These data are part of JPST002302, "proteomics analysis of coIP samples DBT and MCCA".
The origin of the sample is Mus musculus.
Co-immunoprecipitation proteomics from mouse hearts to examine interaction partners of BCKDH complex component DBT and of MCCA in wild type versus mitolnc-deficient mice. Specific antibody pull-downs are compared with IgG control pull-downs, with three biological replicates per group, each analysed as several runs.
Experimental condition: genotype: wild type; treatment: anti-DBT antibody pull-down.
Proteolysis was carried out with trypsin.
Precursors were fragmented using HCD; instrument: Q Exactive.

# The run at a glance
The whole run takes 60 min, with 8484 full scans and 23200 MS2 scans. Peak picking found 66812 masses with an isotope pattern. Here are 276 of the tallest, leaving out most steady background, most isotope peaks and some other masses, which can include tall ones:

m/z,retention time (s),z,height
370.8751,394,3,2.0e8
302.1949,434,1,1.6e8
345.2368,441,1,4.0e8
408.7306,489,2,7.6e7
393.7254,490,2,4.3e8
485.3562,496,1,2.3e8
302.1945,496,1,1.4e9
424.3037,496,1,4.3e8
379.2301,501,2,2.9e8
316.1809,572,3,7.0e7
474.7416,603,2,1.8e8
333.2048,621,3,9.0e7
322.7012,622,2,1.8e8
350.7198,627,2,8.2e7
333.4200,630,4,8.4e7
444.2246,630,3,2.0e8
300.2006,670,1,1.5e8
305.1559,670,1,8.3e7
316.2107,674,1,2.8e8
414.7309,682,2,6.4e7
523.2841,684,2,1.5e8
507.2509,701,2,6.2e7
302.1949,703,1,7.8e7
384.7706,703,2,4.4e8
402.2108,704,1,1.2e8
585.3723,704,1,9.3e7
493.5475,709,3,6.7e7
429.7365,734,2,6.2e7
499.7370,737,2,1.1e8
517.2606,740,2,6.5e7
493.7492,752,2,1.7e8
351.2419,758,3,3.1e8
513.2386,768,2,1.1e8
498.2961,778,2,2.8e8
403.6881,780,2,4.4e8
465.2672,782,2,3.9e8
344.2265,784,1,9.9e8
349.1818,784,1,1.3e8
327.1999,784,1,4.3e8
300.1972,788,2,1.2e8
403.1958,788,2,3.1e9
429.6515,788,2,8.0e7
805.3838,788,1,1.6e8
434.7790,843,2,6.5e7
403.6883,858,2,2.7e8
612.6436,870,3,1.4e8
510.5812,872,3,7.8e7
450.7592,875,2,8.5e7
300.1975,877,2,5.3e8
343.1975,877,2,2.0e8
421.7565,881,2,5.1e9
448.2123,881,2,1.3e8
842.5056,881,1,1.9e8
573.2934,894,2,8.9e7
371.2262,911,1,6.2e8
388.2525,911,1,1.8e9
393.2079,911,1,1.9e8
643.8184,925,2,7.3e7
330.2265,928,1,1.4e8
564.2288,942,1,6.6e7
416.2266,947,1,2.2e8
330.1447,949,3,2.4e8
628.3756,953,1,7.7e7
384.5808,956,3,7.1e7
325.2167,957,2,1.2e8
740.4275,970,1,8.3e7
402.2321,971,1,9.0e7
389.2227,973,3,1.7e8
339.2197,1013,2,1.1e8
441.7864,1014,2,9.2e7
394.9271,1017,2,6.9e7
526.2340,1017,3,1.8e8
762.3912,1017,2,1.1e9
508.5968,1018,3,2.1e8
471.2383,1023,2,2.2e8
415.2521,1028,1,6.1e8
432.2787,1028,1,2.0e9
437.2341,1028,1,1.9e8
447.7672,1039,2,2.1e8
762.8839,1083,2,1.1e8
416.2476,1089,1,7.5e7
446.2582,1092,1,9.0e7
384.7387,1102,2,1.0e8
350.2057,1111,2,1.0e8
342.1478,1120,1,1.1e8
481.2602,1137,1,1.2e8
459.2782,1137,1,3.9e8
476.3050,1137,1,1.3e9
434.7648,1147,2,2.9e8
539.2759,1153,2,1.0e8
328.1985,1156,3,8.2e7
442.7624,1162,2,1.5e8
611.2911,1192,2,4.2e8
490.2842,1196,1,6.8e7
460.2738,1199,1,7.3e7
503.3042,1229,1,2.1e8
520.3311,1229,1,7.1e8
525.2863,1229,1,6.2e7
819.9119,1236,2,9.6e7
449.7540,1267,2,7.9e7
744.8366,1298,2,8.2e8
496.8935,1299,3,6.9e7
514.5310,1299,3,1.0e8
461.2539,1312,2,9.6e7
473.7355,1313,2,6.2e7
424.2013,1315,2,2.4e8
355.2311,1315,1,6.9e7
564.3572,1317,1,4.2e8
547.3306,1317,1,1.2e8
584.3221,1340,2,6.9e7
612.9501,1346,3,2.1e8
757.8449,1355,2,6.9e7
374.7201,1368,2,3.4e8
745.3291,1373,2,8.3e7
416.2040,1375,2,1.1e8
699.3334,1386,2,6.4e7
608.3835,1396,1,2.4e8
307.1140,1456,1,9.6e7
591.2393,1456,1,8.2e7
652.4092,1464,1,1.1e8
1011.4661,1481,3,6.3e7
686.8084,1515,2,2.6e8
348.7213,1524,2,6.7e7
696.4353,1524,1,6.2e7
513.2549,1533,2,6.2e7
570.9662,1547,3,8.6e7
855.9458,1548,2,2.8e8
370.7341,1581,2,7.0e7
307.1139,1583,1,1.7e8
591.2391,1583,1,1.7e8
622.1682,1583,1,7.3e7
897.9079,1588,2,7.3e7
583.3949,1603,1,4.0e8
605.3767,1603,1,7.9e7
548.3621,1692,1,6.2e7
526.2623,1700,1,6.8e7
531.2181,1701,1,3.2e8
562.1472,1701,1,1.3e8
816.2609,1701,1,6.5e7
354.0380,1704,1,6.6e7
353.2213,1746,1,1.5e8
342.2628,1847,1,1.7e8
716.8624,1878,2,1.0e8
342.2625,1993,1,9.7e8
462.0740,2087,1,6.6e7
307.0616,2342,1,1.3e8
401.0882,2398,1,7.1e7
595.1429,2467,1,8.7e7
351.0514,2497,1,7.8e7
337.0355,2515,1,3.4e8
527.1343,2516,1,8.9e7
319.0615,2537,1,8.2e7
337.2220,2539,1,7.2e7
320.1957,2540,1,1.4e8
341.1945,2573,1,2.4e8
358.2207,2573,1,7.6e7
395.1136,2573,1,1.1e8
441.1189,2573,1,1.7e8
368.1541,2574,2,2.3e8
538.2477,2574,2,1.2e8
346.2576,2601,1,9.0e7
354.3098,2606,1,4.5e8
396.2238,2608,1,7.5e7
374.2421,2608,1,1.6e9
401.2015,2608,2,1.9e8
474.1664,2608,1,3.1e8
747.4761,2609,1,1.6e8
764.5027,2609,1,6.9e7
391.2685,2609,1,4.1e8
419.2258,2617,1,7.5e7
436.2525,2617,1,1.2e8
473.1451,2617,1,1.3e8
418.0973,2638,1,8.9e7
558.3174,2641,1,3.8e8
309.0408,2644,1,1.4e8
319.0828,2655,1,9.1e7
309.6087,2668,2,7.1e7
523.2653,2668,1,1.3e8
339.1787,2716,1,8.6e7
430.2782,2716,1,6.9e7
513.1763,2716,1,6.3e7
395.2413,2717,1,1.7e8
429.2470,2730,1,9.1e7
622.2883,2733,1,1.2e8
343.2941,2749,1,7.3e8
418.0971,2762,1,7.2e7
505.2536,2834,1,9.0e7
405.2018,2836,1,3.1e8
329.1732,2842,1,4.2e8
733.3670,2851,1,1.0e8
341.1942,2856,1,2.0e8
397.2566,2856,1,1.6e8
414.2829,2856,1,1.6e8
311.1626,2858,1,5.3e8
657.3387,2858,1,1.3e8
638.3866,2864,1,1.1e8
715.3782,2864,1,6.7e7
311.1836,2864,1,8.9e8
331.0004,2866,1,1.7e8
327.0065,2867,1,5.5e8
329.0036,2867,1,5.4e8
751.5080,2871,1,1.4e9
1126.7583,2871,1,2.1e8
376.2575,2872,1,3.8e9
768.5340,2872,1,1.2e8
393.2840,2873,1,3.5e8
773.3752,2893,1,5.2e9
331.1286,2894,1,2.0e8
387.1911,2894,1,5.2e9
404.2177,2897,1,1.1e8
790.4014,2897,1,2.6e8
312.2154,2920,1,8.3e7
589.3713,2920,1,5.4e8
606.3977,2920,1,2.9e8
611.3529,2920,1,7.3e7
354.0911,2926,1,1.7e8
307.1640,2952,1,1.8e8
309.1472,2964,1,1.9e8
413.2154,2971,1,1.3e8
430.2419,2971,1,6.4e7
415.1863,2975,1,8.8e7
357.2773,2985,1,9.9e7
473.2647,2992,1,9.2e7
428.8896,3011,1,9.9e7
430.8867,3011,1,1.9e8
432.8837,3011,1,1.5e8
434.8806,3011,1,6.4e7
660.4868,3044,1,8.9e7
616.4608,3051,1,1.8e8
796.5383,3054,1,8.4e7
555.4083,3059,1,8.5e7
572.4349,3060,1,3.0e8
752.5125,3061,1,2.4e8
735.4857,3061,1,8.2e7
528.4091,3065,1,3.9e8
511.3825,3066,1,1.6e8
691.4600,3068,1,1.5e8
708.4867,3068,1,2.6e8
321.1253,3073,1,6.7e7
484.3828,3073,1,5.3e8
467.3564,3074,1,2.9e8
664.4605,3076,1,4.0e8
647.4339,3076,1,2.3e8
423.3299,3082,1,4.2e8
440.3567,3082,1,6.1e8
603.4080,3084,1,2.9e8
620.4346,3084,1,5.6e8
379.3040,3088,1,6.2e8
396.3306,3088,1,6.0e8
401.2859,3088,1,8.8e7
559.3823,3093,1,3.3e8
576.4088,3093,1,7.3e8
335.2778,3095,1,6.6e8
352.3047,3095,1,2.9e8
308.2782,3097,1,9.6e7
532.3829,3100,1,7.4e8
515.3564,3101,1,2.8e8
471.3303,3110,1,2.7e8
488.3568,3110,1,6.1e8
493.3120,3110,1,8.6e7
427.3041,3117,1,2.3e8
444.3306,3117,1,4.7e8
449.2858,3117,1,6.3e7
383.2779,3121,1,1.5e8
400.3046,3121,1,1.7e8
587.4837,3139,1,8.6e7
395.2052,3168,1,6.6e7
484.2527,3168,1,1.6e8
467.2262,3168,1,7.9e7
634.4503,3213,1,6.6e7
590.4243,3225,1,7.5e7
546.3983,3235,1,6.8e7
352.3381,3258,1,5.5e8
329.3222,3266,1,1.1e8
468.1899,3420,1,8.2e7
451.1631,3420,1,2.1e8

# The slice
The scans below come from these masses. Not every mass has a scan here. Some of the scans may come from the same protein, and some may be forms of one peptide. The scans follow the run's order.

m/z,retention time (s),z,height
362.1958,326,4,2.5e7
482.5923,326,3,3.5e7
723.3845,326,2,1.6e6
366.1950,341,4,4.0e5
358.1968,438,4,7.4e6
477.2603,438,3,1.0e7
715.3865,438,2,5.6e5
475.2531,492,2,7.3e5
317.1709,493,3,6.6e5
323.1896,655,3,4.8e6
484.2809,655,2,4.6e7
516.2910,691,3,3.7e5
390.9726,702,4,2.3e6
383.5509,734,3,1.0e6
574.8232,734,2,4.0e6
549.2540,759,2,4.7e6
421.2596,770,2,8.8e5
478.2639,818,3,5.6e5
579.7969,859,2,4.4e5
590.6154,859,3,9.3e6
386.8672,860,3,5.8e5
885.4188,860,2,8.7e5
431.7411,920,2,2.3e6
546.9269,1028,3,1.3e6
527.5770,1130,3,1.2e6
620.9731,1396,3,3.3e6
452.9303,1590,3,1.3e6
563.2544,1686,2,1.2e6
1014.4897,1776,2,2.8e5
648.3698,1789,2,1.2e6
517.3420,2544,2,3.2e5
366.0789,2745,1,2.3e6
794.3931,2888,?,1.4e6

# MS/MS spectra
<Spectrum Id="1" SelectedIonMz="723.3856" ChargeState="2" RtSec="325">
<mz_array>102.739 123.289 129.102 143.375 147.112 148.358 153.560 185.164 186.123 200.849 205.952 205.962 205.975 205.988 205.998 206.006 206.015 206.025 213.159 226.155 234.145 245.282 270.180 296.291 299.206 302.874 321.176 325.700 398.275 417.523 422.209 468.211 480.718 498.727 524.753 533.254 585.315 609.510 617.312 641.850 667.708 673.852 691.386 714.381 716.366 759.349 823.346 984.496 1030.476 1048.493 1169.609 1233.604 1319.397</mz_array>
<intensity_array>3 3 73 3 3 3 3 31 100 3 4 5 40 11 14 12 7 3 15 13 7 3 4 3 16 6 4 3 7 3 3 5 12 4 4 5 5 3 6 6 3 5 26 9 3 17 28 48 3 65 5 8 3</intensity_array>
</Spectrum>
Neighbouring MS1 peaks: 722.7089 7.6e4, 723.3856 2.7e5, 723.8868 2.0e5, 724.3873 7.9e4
Top hit: VLGKPKPEEM(ox)SSK
Conf.: 99%
From: Myosin light chain 4 (Myl4, P09541)
Interpreted peaks:
* 129.102 = y1-H2O
* 147.112 = y1
* 185.164 = a2
* 213.159 = b2
* 234.145 = y2
* 270.180 = b3
* 299.206 = int LGK
* 321.176 = y3
* 398.275 = b4
* 468.211 = y4
* 524.753 = y9^2
* 533.254 = y5-CH4SO
* 617.312 = y11^2
* 641.850 = y12-CH4SO^2
* 673.852 = y12^2
* 691.386 = prec-CH4SO^2
* 714.381 = prec-H2O^2
* 759.349 = y7-CH4SO
* 823.346 = y7
* 984.496 = y9-CH4SO
* 1030.476 = y9-H2O
* 1048.493 = y9
* 1169.609 = y11-CH4SO
* 1233.604 = y11

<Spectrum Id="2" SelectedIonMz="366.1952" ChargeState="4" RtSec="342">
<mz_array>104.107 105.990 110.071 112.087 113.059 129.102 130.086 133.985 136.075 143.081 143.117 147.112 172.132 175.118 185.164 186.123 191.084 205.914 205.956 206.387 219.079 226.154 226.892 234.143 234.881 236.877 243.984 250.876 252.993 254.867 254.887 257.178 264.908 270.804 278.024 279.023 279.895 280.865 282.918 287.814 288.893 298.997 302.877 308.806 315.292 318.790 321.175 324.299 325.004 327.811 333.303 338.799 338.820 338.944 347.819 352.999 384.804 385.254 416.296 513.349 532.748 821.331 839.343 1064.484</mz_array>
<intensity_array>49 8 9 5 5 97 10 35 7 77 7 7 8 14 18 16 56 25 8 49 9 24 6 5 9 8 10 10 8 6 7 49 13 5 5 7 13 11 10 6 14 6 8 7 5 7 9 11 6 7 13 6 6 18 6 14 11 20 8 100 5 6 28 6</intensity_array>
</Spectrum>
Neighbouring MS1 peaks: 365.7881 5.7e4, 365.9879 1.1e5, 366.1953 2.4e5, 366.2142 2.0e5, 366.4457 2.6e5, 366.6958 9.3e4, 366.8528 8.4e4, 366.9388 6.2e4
Top hit: VLGKPKPEEM(diox)SSK
Conf.: 40%
From: Myosin light chain 4 (Myl4, P09541), if the peptide is right
Interpreted peaks:
* 129.102 = y1-H2O
* 130.086 = y1-NH3
* 147.112 = y1
* 185.164 = a2
* 234.143 = y2
* 321.175 = y3
* 532.748 = y9^2
* 821.331 = y7-H2O
* 839.343 = y7
* 1064.484 = y9

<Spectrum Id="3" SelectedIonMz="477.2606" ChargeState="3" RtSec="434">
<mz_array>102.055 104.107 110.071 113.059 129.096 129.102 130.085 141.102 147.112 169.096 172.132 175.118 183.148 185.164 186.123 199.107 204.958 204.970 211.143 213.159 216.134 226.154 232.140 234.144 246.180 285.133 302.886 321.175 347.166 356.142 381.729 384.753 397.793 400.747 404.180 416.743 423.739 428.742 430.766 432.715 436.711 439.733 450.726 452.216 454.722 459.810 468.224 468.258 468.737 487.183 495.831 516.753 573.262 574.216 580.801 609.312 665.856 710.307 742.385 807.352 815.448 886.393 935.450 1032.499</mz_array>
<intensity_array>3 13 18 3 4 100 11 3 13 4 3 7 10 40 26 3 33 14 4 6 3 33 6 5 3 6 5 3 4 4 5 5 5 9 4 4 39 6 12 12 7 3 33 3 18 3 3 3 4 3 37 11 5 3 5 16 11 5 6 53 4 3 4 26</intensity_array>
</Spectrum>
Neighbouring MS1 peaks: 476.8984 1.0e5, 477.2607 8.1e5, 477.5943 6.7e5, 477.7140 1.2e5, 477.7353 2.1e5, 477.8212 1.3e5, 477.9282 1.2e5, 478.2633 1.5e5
Compared with scan 1, this peptide measures about 16.00 Da lighter. The peaks in common include that scan's b2, y1, y2 and y3. Shifted by that mass, divided by the ion's charge: scan 1's y4 to 452.216, y7 to 807.352, y9 to 1032.499, y9^2 to 516.753, y11^2 to 609.312.
Top hit: VLGKPKPEEMSSK
Conf.: 99%
From: Myosin light chain 4 (Myl4, P09541)
Interpreted peaks:
* 102.055 = imm(E)
* 129.102 = y1-H2O
* 130.085 = y1-NH3
* 147.112 = y1
* 185.164 = a2
* 213.159 = b2
* 216.134 = y2-H2O
* 234.144 = y2
* 321.175 = y3
* 356.142 = int PEE
* 404.180 = y7^2
* 452.216 = y4
* 468.224 = y8^2
* 487.183 = int PEEM
* 516.753 = y9^2
* 574.216 = int PEEMS
* 580.801 = y10^2
* 609.312 = y11^2
* 665.856 = y12^2
* 710.307 = y6
* 807.352 = y7
* 935.450 = y8
* 1032.499 = y9

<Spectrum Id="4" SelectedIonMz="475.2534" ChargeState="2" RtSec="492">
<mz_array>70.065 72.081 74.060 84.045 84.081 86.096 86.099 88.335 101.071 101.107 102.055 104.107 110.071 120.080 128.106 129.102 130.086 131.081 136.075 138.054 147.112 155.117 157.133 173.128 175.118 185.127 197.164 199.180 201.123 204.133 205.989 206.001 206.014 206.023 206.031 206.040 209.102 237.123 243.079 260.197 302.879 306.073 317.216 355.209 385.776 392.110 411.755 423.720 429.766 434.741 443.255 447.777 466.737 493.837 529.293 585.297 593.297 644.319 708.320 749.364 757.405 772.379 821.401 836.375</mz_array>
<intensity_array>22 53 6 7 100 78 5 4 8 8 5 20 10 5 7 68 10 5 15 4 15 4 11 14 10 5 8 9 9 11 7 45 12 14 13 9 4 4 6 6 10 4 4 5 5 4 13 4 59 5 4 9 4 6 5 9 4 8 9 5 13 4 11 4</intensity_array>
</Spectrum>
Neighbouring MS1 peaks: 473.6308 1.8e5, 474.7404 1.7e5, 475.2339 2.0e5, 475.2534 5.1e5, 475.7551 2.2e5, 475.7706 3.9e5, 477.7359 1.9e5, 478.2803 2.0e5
Top hit: KLDEM(ox)LGK
Conf.: 99%
From: Small integral membrane protein 12 (Smim12, Q78RX3)
Interpreted peaks:
* 84.045 = imm(E-H2O)
* 84.081 = imm(K-NH3)
* 86.096 = imm(L/I)
* 101.107 = a1
* 102.055 = imm(E)
* 129.102 = y1-H2O
* 130.086 = y1-NH3
* 147.112 = y1
* 204.133 = y2
* 317.216 = y3
* 443.255 = prec-CH4SO^2
* 466.737 = prec-NH3^2
* 529.293 = y5-CH4SO
* 593.297 = y5
* 644.319 = y6-CH4SO
* 708.320 = y6
* 757.405 = y7-CH4SO
* 821.401 = y7

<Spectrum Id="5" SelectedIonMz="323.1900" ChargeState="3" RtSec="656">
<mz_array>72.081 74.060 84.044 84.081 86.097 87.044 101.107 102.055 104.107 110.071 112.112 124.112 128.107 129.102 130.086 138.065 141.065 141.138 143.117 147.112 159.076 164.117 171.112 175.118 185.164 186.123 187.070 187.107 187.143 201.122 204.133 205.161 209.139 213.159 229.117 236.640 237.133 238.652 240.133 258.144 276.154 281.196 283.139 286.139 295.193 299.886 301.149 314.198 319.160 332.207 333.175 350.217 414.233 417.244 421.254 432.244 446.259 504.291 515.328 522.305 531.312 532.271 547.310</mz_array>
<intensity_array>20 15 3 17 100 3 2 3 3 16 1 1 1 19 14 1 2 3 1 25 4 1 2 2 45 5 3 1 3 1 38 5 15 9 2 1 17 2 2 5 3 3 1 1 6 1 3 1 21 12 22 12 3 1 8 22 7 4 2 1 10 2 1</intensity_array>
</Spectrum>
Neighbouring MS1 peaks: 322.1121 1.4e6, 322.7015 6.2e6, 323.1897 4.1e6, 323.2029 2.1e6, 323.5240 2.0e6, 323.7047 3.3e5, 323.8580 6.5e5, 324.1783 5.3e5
Top hit: HVLATLGEK
Conf.: 99%
From: Myosin light chain 4 (Myl4, P09541) (or a close relative)
Interpreted peaks:
* 72.081 = imm(V)
* 74.060 = y1^2
* 84.044 = imm(E-H2O)
* 84.081 = imm(K-NH3)
* 86.097 = imm(L/I)
* 101.107 = imm(K)
* 102.055 = imm(E)
* 110.071 = imm(H)
* 129.102 = y1-H2O
* 130.086 = y1-NH3
* 143.117 = int LG-CO
* 147.112 = y1
* 159.076 = int GE-CO
* 171.112 = int LG
* 185.164 = int VL-CO
* 187.070 = int GE
* 209.139 = a2
* 213.159 = int VL
* 237.133 = b2
* 258.144 = y2-H2O
* 276.154 = y2
* 332.207 = b3-H2O
* 333.175 = y3
* 350.217 = b3
* 421.254 = b4
* 446.259 = y4
* 504.291 = b5-H2O
* 522.305 = b5
* 547.310 = y5

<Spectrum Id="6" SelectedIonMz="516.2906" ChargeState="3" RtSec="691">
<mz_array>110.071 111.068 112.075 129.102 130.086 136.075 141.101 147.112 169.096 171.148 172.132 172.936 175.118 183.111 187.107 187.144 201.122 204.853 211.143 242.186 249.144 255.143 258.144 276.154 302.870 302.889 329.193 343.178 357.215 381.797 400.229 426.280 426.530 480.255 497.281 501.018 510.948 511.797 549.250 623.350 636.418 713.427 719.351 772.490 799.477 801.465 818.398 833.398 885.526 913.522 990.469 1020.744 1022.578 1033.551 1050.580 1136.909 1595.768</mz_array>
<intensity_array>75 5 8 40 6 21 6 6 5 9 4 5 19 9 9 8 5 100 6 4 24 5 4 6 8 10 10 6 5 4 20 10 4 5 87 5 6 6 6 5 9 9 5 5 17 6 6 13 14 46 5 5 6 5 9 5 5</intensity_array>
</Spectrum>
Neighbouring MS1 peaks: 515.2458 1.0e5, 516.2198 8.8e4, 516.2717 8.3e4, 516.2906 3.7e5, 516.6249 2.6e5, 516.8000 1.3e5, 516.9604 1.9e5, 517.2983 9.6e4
Top hit: K(fo)LRPLYNHPAGPR
Conf.: 50%
From: Mitochondrial pyruvate carrier 2 (Mpc2, Q9D023), if the peptide is right
Interpreted peaks:
* 110.071 = imm(H)
* 129.102 = a1
* 136.075 = imm(Y)
* 141.101 = int PA-CO
* 169.096 = int PA
* 175.118 = y1
* 211.143 = int PL
* 242.186 = a2
* 249.144 = y5^2
* 255.143 = y2-NH3
* 329.193 = y3
* 400.229 = y4
* 426.280 = b3
* 480.255 = y5-NH3
* 497.281 = y5
* 636.418 = b5
* 799.477 = b6
* 885.526 = a7
* 913.522 = b7
* 1033.551 = b8-NH3
* 1050.580 = b8

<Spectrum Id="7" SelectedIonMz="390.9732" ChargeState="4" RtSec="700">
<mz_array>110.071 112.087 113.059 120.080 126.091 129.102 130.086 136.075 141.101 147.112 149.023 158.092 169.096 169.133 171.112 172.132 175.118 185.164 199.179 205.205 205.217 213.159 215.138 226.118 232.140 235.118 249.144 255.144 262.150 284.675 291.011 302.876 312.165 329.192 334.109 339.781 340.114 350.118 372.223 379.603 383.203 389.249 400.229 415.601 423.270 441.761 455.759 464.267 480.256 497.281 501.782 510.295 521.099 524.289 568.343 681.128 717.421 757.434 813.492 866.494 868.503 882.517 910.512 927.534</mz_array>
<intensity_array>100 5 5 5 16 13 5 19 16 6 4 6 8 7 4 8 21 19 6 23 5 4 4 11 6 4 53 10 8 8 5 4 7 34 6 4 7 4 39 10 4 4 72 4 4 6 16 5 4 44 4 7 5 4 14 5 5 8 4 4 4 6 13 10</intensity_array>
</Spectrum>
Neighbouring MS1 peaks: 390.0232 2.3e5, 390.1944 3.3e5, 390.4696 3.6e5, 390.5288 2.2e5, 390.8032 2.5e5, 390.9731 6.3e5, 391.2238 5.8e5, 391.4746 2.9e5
Top hit: (ac)-KLRPLYNHPAGPR
Conf.: 75%
From: Mitochondrial pyruvate carrier 2 (Mpc2, Q9D023), if the peptide is right
Interpreted peaks:
* 110.071 = imm(H)
* 112.087 = imm(R-NH3)
* 136.075 = imm(Y)
* 141.101 = int PA-CO
* 158.092 = y1-NH3
* 169.096 = int PA
* 171.112 = b1
* 175.118 = y1
* 226.118 = int PAG
* 235.118 = int HP
* 249.144 = y5^2
* 255.144 = y2-NH3
* 312.165 = y3-NH3
* 329.192 = y3
* 383.203 = y4-NH3
* 400.229 = y4
* 423.270 = b3-NH3
* 455.759 = b7-NH3^2
* 480.256 = y5-NH3
* 497.281 = y5
* 524.289 = b8-NH3^2
* 813.492 = b6
* 910.512 = b7-NH3
* 927.534 = b7

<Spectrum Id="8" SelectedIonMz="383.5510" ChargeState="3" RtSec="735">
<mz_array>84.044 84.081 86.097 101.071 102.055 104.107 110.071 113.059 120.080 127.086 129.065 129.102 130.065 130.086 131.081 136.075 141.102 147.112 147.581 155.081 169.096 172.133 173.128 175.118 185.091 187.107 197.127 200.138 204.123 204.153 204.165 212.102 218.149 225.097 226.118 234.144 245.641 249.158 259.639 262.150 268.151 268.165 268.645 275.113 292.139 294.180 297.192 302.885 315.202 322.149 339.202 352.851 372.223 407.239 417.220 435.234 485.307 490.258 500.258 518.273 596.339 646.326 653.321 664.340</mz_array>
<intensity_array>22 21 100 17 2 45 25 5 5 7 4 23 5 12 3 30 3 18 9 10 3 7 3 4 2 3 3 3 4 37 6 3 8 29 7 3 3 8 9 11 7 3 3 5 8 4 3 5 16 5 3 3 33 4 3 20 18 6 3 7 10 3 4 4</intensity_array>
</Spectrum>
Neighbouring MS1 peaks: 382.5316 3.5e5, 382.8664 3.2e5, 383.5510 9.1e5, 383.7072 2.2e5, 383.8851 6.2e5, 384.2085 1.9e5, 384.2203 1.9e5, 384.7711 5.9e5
Top hit: HSPLTQLGPAK
Conf.: 99%
From: Small ribosomal subunit protein bS1m (Mrps28, Q9CY16)
Interpreted peaks:
* 84.044 = imm(Q-NH3)
* 84.081 = imm(K-NH3)
* 86.097 = imm(L/I)
* 101.071 = imm(Q)
* 110.071 = imm(H)
* 127.086 = int GP-CO
* 129.102 = y1-H2O
* 130.086 = y1-NH3
* 141.102 = int PA-CO
* 147.112 = y1
* 155.081 = int GP
* 169.096 = int PA
* 185.091 = int SP
* 200.138 = y2-H2O
* 218.149 = y2
* 225.097 = b2
* 226.118 = int GPA
* 259.639 = b5-H2O^2
* 268.165 = int LGP
* 268.645 = b5^2
* 297.192 = y3-H2O
* 315.202 = y3
* 322.149 = b3
* 339.202 = int LGPA
* 372.223 = y4
* 407.239 = a4
* 417.220 = b4-H2O
* 435.234 = b4
* 485.307 = y5
* 518.273 = b5-H2O
* 596.339 = y6-NH3
* 646.326 = b6-H2O
* 664.340 = b6

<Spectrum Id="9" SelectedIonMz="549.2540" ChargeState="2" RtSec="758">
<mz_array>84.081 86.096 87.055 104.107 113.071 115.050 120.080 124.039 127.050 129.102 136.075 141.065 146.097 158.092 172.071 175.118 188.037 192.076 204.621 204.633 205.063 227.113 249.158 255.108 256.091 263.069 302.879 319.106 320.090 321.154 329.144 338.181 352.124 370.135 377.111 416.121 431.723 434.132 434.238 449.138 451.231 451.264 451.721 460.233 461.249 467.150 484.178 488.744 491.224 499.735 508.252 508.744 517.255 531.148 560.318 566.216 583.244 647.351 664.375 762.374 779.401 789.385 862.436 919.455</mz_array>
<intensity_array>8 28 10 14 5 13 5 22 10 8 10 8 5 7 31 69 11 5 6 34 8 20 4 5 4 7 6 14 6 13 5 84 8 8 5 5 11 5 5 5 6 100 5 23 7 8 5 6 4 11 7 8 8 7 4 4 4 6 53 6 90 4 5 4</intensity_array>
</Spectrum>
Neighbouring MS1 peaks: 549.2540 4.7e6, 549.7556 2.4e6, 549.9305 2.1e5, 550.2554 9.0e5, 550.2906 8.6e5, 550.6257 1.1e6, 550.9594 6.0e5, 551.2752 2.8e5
Top hit: GGGM(ox)DNVLYR
Conf.: 99%
From: Cytochrome c oxidase subunit 7A1, mitochondrial (Cox7a1, P56392)
Interpreted peaks:
* 86.096 = imm(L/I)
* 87.055 = a2
* 115.050 = b2
* 136.075 = imm(Y)
* 158.092 = y1-NH3
* 172.071 = b3
* 175.118 = y1
* 205.063 = int GM(ox)
* 255.108 = b4-CH4SO
* 263.069 = int M(ox)D
* 319.106 = b4
* 320.090 = int GM(ox)D
* 321.154 = y2-NH3
* 329.144 = int DNV
* 338.181 = y2
* 370.135 = b5-CH4SO
* 377.111 = int M(ox)DN
* 416.121 = b5-H2O
* 434.132 = b5
* 434.238 = y3-NH3
* 451.264 = y3
* 484.178 = b6-CH4SO
* 517.255 = prec-CH4SO^2
* 531.148 = b6-NH3
* 583.244 = b7-CH4SO
* 647.351 = y5-NH3
* 664.375 = y5
* 762.374 = y6-NH3
* 779.401 = y6
* 862.436 = y7-CH4SO
* 919.455 = y8-CH4SO

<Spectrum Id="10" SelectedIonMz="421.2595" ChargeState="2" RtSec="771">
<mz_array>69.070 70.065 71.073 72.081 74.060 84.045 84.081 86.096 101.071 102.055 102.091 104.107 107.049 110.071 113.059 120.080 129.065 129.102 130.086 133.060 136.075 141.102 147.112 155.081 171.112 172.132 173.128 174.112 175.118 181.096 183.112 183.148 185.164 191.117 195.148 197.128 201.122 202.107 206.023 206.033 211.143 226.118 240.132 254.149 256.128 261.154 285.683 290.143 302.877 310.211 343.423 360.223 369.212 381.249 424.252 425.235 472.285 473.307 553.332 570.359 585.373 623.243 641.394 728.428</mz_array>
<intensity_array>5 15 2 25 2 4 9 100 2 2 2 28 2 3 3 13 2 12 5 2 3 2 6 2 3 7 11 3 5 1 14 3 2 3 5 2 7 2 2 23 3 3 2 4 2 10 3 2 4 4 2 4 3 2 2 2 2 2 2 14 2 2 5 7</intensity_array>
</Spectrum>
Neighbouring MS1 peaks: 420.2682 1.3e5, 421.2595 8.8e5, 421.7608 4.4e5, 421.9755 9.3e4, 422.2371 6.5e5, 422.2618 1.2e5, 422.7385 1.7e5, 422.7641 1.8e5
Top hit: ISAPLVNK
Conf.: 99%
From: Coenzyme Q-binding protein COQ10 homolog B, mitochondrial (Coq10b, Q3THF9)
Interpreted peaks:
* 70.065 = imm(P)
* 72.081 = imm(V)
* 84.081 = imm(K-NH3)
* 86.096 = imm(L/I)
* 129.102 = y1-H2O
* 130.086 = y1-NH3
* 147.112 = y1
* 173.128 = a2
* 183.112 = b2-H2O
* 183.148 = int PL-CO
* 201.122 = b2
* 211.143 = int PL
* 254.149 = b3-H2O
* 256.128 = int SAP
* 261.154 = y2
* 285.683 = y5^2
* 310.211 = int PLV
* 360.223 = y3
* 369.212 = b4
* 381.249 = int APLV
* 424.252 = int PLVN
* 473.307 = y4
* 553.332 = y5-NH3
* 570.359 = y5
* 641.394 = y6
* 728.428 = y7

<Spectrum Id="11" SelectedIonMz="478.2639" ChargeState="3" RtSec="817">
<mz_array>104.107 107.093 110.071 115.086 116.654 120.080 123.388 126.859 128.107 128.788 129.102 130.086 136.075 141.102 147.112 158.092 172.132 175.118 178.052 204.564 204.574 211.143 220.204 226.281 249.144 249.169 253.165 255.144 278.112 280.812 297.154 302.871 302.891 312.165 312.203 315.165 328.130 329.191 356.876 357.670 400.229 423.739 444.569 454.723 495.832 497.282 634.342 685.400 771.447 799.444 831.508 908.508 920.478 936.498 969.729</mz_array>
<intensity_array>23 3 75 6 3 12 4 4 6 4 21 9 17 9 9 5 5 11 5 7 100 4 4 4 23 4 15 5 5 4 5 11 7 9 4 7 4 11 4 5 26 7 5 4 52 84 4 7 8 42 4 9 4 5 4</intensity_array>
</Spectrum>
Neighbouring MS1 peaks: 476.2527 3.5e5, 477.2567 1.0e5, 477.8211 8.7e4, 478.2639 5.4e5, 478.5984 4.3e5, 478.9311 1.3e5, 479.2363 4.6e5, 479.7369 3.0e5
Top hit: (ac)-LRPLYNHPAGPR
Conf.: 60%
From: Mitochondrial pyruvate carrier 2 (Mpc2, Q9D023), if the peptide is right
Interpreted peaks:
* 110.071 = imm(H)
* 128.107 = a1
* 136.075 = imm(Y)
* 158.092 = y1-NH3
* 175.118 = y1
* 211.143 = int PL
* 249.144 = y5^2
* 255.144 = y2-NH3
* 278.112 = int YN
* 312.165 = y3-NH3
* 312.203 = b2
* 329.191 = y3
* 400.229 = y4
* 497.282 = y5
* 634.342 = y6
* 685.400 = b5
* 771.447 = a6
* 799.444 = b6
* 908.508 = a7
* 936.498 = b7

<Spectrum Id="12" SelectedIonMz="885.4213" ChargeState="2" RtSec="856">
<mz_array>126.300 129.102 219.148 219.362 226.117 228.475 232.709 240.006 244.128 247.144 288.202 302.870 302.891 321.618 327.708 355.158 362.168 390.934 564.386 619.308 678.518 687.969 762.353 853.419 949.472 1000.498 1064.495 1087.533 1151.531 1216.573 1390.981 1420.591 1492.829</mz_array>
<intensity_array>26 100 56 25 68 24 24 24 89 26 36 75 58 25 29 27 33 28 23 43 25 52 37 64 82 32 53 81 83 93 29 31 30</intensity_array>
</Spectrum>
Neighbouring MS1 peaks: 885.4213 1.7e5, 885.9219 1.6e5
Top hit: VFDKESN(deam)GTVM(ox)GAELR
Conf.: 90%
From: Myosin light chain 4 (Myl4, P09541)
Interpreted peaks:
* 219.148 = a2
* 247.144 = b2
* 288.202 = y2
* 362.168 = b3
* 619.308 = b5
* 762.353 = y14^2
* 853.419 = prec-CH4SO^2
* 949.472 = y9
* 1000.498 = y10-CH4SO
* 1064.495 = y10
* 1087.533 = y11-CH4SO
* 1151.531 = y11
* 1216.573 = y12-CH4SO

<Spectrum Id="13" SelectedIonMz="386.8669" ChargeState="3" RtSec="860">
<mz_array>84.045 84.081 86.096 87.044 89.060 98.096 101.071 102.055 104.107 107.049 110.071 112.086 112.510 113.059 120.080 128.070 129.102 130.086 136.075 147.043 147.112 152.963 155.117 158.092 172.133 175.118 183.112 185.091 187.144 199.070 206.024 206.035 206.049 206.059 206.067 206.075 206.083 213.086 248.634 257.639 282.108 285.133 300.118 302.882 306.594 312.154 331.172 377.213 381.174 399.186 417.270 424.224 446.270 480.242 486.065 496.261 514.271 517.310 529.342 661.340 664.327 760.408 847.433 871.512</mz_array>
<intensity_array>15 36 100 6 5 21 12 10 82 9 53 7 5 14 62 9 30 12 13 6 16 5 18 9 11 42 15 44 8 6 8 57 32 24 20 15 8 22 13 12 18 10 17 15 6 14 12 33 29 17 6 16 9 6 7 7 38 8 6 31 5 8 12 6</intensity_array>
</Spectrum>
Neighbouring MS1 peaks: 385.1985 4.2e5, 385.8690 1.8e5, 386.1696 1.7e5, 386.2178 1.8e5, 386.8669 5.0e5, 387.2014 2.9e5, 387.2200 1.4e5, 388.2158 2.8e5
Top hit: (+26)-VGESVFHTTR
Conf.: 90%
From: NADH dehydrogenase [ubiquinone] 1 alpha subcomplex subunit 13 (Ndufa13, Q9ERS2)
Interpreted peaks:
* 84.045 = imm(E-H2O)
* 98.096 = a1
* 102.055 = imm(E)
* 110.071 = imm(H)
* 112.086 = imm(R-NH3)
* 120.080 = imm(F)
* 155.117 = a2
* 158.092 = y1-NH3
* 175.118 = y1
* 183.112 = b2
* 248.634 = y4-H2O^2
* 257.639 = y4^2
* 312.154 = b3
* 331.172 = y5^2
* 377.213 = y3
* 381.174 = b4-H2O
* 399.186 = b4
* 424.224 = y7^2
* 480.242 = b5-H2O
* 496.261 = y4-H2O
* 514.271 = y4
* 661.340 = y5
* 760.408 = y6
* 847.433 = y7

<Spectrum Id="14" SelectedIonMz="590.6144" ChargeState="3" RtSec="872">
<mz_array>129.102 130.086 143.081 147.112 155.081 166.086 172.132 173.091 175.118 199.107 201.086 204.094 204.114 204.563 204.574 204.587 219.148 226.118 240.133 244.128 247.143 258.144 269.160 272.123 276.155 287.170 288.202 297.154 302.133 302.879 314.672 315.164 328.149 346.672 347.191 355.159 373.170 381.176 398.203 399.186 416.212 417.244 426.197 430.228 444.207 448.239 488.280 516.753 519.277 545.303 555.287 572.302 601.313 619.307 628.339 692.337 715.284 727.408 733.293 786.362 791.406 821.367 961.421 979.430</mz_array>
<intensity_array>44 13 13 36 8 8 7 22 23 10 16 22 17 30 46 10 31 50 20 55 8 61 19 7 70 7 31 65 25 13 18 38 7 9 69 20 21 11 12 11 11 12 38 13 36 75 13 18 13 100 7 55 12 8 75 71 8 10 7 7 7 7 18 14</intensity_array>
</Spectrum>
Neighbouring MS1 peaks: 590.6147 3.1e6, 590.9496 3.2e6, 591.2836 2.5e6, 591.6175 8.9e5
The same neutral mass as scan 12, in a different charge state and at about the same time. The peaks in common include that scan's b2, b5 and y2.
Top hit: VFDKESN(deam)GTVM(ox)GAELR
Conf.: 95%
From: Myosin light chain 4 (Myl4, P09541)
Interpreted peaks:
* 175.118 = y1
* 219.148 = a2
* 240.133 = int GTV-H2O
* 247.143 = b2
* 258.144 = int GTV
* 288.202 = y2
* 314.672 = y6-CH4SO^2
* 346.672 = y6^2
* 355.159 = int DKE-H2O
* 373.170 = int DKE
* 417.244 = y3
* 488.280 = y4
* 545.303 = y5
* 619.307 = b5
* 628.339 = y6-CH4SO
* 692.337 = y6
* 727.408 = y7-CH4SO
* 791.406 = y7
* 821.367 = b7
* 961.421 = b9-H2O
* 979.430 = b9

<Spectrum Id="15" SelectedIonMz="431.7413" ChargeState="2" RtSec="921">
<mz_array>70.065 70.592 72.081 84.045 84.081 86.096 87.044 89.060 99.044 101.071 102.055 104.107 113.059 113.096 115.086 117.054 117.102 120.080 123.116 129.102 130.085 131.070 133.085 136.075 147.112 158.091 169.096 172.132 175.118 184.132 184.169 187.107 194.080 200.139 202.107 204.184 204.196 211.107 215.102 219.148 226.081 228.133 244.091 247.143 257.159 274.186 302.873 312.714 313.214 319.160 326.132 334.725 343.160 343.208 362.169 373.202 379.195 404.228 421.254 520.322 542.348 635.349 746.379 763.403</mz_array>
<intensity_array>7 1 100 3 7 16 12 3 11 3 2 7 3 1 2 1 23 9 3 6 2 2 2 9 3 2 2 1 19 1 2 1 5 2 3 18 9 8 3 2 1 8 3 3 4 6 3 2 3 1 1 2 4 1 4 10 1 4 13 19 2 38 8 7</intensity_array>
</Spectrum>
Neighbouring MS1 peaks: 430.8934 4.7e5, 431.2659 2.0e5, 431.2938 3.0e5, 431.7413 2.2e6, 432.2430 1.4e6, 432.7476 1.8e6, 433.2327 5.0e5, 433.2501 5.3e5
Top hit: VQDVFVR
Conf.: 99%
From: Transmembrane protein 186 (Tmem186, Q9CR76)
Interpreted peaks:
* 72.081 = imm(V)
* 84.045 = imm(Q-NH3)
* 101.071 = imm(Q)
* 120.080 = imm(F)
* 158.091 = y1-NH3
* 175.118 = y1
* 187.107 = int DV-CO
* 200.139 = a2
* 211.107 = b2-NH3
* 215.102 = int DV
* 219.148 = int VF-CO
* 228.133 = b2
* 244.091 = int QD
* 247.143 = int VF
* 257.159 = y2-NH3
* 274.186 = y2
* 326.132 = b3-NH3
* 343.160 = b3
* 362.169 = int DVF
* 373.202 = y6-H2O^2
* 404.228 = y3-NH3
* 421.254 = y3
* 520.322 = y4
* 635.349 = y5
* 746.379 = y6-NH3
* 763.403 = y6

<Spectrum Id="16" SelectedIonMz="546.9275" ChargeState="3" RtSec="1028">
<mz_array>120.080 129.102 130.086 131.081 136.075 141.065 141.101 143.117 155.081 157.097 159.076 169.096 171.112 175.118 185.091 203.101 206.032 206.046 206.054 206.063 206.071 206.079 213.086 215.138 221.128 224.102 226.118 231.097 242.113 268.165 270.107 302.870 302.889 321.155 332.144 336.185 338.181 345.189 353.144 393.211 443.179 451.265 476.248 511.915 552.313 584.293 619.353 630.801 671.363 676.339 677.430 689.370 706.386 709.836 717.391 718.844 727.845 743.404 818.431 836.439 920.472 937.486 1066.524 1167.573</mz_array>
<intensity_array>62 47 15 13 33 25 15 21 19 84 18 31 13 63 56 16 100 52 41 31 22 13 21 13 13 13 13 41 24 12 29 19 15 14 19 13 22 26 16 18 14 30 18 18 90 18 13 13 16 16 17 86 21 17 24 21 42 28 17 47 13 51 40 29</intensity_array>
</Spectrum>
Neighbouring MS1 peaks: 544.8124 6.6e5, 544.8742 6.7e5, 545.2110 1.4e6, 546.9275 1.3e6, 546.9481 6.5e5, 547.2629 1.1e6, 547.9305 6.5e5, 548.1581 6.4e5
Top hit: SPGTETETFHTIYR
Conf.: 99%
From: Transmembrane protein 186 (Tmem186, Q9CR76)
Interpreted peaks:
* 120.080 = imm(F)
* 131.081 = int GT-CO
* 136.075 = imm(Y)
* 141.065 = int GT-H2O
* 155.081 = int PG
* 157.097 = a2
* 159.076 = int GT
* 175.118 = y1
* 185.091 = b2
* 203.101 = int TE-CO
* 213.086 = int TE-H2O
* 215.138 = int TI
* 224.102 = b3-H2O
* 231.097 = int TE
* 242.113 = b3
* 321.155 = y2-NH3
* 332.144 = int TET
* 336.185 = y5-H2O^2
* 338.181 = y2
* 345.189 = y5^2
* 451.265 = y3
* 552.313 = y4
* 584.293 = y9^2
* 671.363 = y5-H2O
* 689.370 = y5
* 718.844 = y12-H2O^2
* 727.845 = y12^2
* 818.431 = y6-H2O
* 836.439 = y6
* 937.486 = y7
* 1066.524 = y8
* 1167.573 = y9

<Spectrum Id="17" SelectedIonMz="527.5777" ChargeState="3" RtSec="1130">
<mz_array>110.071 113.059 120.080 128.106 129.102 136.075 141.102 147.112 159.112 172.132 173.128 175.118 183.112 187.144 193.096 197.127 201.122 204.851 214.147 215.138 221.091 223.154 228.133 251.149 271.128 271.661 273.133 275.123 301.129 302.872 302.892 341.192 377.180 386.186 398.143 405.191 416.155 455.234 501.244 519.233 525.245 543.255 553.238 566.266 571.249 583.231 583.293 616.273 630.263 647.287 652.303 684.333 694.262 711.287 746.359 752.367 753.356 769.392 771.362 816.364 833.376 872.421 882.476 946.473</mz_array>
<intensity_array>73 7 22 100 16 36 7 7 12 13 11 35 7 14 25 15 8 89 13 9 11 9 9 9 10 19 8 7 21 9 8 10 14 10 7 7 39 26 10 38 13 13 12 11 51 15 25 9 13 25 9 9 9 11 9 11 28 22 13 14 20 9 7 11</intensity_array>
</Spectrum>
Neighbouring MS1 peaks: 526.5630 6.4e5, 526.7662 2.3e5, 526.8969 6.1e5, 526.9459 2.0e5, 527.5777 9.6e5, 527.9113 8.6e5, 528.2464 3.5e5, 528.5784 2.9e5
Top hit: no peptide assigned

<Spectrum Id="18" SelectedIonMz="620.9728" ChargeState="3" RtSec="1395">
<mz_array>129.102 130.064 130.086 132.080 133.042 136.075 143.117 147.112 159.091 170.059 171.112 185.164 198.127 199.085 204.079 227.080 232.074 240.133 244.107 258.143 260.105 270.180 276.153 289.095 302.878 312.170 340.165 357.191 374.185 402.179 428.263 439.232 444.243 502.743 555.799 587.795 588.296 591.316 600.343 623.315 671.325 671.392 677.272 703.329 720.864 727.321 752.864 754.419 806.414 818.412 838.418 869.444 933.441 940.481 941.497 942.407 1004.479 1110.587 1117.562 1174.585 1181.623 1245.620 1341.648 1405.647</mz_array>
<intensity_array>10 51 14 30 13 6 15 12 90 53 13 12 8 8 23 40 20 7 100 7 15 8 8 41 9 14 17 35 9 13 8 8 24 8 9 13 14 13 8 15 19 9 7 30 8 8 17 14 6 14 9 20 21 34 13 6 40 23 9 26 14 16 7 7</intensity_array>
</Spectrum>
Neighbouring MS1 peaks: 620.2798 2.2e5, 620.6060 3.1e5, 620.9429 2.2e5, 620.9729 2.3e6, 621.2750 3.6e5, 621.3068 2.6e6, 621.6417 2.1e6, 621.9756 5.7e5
Top hit: WGLVC(cam)AGLADM(ox)ARPAEK
Conf.: 99%
From: Mitochondrial pyruvate carrier 2 (Mpc2, Q9D023)
Interpreted peaks:
* 129.102 = y1-H2O
* 130.086 = y1-NH3
* 133.042 = imm(C(cam))
* 143.117 = int GL-CO
* 147.112 = y1
* 159.091 = imm(W)
* 171.112 = int GL
* 204.079 = int C(cam)A-CO
* 232.074 = int C(cam)A
* 244.107 = b2
* 258.143 = y2-H2O
* 260.105 = int VC(cam)
* 270.180 = int GLV
* 276.153 = y2
* 289.095 = int C(cam)AG
* 357.191 = b3
* 402.179 = int C(cam)AGL
* 444.243 = y4
* 502.743 = y9^2
* 555.799 = y11-CH4SO^2
* 587.795 = y11^2
* 588.296 = y11^2 M+1
* 591.316 = y12-CH4SO^2
* 600.343 = y5
* 623.315 = y12^2
* 671.325 = y13-CH4SO^2
* 703.329 = y13^2
* 720.864 = y14-CH4SO^2
* 752.864 = y14^2
* 754.419 = y7-CH4SO
* 818.412 = y7
* 869.444 = y8-CH4SO
* 933.441 = y8
* 940.481 = y9-CH4SO
* 1004.479 = y9
* 1110.587 = y11-CH4SO
* 1117.562 = y10
* 1174.585 = y11
* 1181.623 = y12-CH4SO
* 1245.620 = y12
* 1341.648 = y13-CH4SO
* 1405.647 = y13

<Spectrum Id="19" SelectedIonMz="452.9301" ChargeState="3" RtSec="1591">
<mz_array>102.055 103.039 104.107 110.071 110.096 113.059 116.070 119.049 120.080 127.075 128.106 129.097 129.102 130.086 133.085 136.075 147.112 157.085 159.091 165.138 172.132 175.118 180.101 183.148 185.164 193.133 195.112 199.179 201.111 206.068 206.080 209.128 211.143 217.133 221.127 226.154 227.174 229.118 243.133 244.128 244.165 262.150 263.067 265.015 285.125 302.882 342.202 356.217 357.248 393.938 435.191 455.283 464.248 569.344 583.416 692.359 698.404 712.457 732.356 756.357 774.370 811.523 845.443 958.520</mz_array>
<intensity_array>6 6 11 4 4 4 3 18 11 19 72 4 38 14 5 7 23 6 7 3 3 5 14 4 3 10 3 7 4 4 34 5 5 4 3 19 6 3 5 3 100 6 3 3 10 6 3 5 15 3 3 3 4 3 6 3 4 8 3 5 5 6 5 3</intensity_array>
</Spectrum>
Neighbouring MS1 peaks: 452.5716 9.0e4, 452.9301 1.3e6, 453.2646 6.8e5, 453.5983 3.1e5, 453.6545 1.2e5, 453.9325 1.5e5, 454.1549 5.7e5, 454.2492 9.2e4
Top hit: (ac)-LM(ox)DKVELLLPK
Conf.: 90%
From: Mitochondrial pyruvate carrier 2 (Mpc2, Q9D023)
Interpreted peaks:
* 102.055 = imm(E)
* 128.106 = a1
* 129.102 = y1-H2O
* 130.086 = y1-NH3
* 147.112 = y1
* 183.148 = int LP-CO
* 199.179 = int LL-CO
* 211.143 = int LP
* 226.154 = y2-H2O
* 227.174 = int LL
* 229.118 = int VE
* 243.133 = int EL
* 244.128 = int DK
* 244.165 = y2
* 263.067 = int M(ox)D
* 285.125 = b2-H2O
* 342.202 = int VEL
* 356.217 = int ELL
* 357.248 = y3
* 455.283 = int VELL
* 583.416 = y5
* 712.457 = y6
* 756.357 = b6-H2O
* 774.370 = b6
* 811.523 = y7

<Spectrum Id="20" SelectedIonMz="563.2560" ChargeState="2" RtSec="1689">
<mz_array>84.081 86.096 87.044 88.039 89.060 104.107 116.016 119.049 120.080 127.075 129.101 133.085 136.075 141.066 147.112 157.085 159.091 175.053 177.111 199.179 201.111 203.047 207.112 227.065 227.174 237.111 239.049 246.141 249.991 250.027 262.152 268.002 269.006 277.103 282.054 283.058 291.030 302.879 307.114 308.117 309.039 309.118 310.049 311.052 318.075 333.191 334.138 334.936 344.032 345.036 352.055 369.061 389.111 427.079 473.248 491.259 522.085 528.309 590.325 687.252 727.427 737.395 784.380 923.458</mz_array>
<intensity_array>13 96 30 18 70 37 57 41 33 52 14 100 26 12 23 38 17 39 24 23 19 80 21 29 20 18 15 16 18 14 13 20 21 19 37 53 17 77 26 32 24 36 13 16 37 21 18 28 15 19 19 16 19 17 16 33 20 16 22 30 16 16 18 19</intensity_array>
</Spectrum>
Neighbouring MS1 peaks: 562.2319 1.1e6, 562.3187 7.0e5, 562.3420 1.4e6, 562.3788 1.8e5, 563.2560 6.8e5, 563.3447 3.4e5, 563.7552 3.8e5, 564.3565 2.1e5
Top hit: (ac)-C(cam)DAFVGTWK
Conf.: 99%
From: Fatty acid-binding protein, adipocyte (Fabp4, P04117)
Interpreted peaks:
* 84.081 = imm(K-NH3)
* 88.039 = imm(D)
* 120.080 = imm(F)
* 129.101 = y1-H2O
* 147.112 = y1
* 159.091 = imm(W)
* 175.053 = a1
* 203.047 = b1
* 318.075 = b2
* 333.191 = y2
* 334.138 = int DAF
* 389.111 = b3
* 473.248 = y4-H2O
* 491.259 = y4
* 590.325 = y5
* 737.395 = y6
* 923.458 = y8

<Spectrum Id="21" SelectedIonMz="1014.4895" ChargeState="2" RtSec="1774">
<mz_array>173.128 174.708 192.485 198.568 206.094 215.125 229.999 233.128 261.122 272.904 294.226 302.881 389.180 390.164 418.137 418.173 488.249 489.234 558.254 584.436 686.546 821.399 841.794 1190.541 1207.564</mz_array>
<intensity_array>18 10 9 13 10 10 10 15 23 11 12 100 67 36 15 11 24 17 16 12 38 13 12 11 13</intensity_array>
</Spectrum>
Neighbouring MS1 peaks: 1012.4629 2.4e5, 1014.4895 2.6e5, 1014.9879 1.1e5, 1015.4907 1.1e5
Top hit: unknown

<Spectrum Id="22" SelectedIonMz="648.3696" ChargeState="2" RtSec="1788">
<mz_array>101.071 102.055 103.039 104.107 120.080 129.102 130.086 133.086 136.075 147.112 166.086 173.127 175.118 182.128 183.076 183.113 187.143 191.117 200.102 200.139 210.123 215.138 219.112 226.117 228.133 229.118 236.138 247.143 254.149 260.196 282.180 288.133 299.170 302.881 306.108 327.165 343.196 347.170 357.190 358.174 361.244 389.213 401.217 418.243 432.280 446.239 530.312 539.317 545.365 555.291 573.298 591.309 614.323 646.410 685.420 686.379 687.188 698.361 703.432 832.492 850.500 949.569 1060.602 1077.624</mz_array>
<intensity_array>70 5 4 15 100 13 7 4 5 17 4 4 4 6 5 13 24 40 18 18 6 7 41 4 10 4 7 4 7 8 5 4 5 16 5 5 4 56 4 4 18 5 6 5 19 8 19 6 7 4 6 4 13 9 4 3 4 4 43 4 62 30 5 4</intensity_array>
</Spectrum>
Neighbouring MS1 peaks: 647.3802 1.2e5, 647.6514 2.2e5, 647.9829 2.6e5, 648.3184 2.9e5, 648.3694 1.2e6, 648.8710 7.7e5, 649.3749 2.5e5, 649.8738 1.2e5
Top hit: FAQVFGTLATLK
Conf.: 99%
From: Transmembrane protein 186 (Tmem186, Q9CR76)
Interpreted peaks:
* 101.071 = imm(Q)
* 120.080 = imm(F)
* 129.102 = y1-H2O
* 130.086 = y1-NH3
* 147.112 = y1
* 187.143 = int TL-CO
* 191.117 = a2
* 200.102 = int AQ
* 200.139 = int QV-CO
* 215.138 = int TL
* 219.112 = b2
* 228.133 = int QV
* 247.143 = int VF
* 260.196 = y2
* 299.170 = int AQV
* 343.196 = int GTLA
* 347.170 = b3
* 361.244 = y3
* 418.243 = a4
* 432.280 = y4
* 446.239 = b4
* 530.312 = y10-H2O^2
* 539.317 = y10^2
* 545.365 = y5
* 646.410 = y6
* 685.420 = y7-H2O
* 703.432 = y7
* 832.492 = y8-H2O
* 850.500 = y8
* 949.569 = y9
* 1060.602 = y10-NH3
* 1077.624 = y10

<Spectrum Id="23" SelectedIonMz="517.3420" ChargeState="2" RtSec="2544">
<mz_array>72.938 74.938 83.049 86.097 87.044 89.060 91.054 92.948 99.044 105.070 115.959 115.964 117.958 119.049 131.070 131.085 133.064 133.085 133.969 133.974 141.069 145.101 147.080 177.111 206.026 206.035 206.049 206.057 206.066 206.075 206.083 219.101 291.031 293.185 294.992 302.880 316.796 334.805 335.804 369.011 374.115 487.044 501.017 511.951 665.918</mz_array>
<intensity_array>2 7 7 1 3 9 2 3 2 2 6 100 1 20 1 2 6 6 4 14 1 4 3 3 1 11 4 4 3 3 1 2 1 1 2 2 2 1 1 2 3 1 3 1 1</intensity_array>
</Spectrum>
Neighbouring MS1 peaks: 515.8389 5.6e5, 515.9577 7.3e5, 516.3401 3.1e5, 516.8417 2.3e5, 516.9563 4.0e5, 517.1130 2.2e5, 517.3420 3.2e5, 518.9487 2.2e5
Top hit: unassigned

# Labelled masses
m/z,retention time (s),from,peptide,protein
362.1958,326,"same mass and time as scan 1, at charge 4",VLGKPKPEEM(ox)SSK,Myl4
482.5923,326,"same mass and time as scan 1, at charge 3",VLGKPKPEEM(ox)SSK,Myl4
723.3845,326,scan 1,VLGKPKPEEM(ox)SSK,Myl4
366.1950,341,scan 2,VLGKPKPEEM(diox)SSK (only a guess),"Myl4, if the peptide is right"
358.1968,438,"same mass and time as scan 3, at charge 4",VLGKPKPEEMSSK,Myl4
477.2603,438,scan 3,VLGKPKPEEMSSK,Myl4
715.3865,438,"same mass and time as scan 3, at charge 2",VLGKPKPEEMSSK,Myl4
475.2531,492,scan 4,KLDEM(ox)LGK,Smim12
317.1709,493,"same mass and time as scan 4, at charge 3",KLDEM(ox)LGK,Smim12
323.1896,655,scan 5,HVLATLGEK,Myl4 (or a close relative)
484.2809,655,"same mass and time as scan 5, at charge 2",HVLATLGEK,Myl4 (or a close relative)
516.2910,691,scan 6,K(fo)LRPLYNHPAGPR (only a guess),"Mpc2, if the peptide is right"
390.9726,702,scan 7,(ac)-KLRPLYNHPAGPR (uncertain),"Mpc2, if the peptide is right"
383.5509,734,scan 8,HSPLTQLGPAK,Mrps28
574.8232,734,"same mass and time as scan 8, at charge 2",HSPLTQLGPAK,Mrps28
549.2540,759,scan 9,GGGM(ox)DNVLYR,Cox7a1
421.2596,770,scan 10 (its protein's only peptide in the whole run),ISAPLVNK,Coq10b (rests on one peptide)
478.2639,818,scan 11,(ac)-LRPLYNHPAGPR (uncertain),"Mpc2, if the peptide is right"
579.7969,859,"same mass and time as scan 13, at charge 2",(+26)-VGESVFHTTR,Ndufa13
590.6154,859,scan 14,VFDKESN(deam)GTVM(ox)GAELR,Myl4
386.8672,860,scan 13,(+26)-VGESVFHTTR,Ndufa13
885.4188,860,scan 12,VFDKESN(deam)GTVM(ox)GAELR,Myl4
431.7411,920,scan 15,VQDVFVR,Tmem186
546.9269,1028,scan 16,SPGTETETFHTIYR,Tmem186
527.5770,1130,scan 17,unlabelled,-
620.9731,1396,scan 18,WGLVC(cam)AGLADM(ox)ARPAEK,Mpc2
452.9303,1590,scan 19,(ac)-LM(ox)DKVELLLPK,Mpc2
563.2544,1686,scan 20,(ac)-C(cam)DAFVGTWK,Fabp4
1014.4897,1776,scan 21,unlabelled,-
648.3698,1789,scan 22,FAQVFGTLATLK,Tmem186
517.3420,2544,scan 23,unlabelled,-
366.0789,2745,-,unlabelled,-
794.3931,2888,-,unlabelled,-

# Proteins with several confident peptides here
- Scans 1, 3, 5, 12 and 14: 3 peptides of Myosin light chain 4 (Myl4, P09541). These scans cover residues 93-105 and 137-161 of its 193 residues. 1 of the peptides could also come from a close relative. Scan 2 may belong here too.
- Scans 15, 16 and 22: 3 peptides of Transmembrane protein 186 (Tmem186, Q9CR76). These scans cover residues 48-61, 171-177 and 202-213 of its 216 residues.
- Scans 18 and 19: 2 peptides of Mitochondrial pyruvate carrier 2 (Mpc2, Q9D023). These scans cover residues 16-26 and 50-66 of its 127 residues. Scans 6, 7 and 11 may belong here too.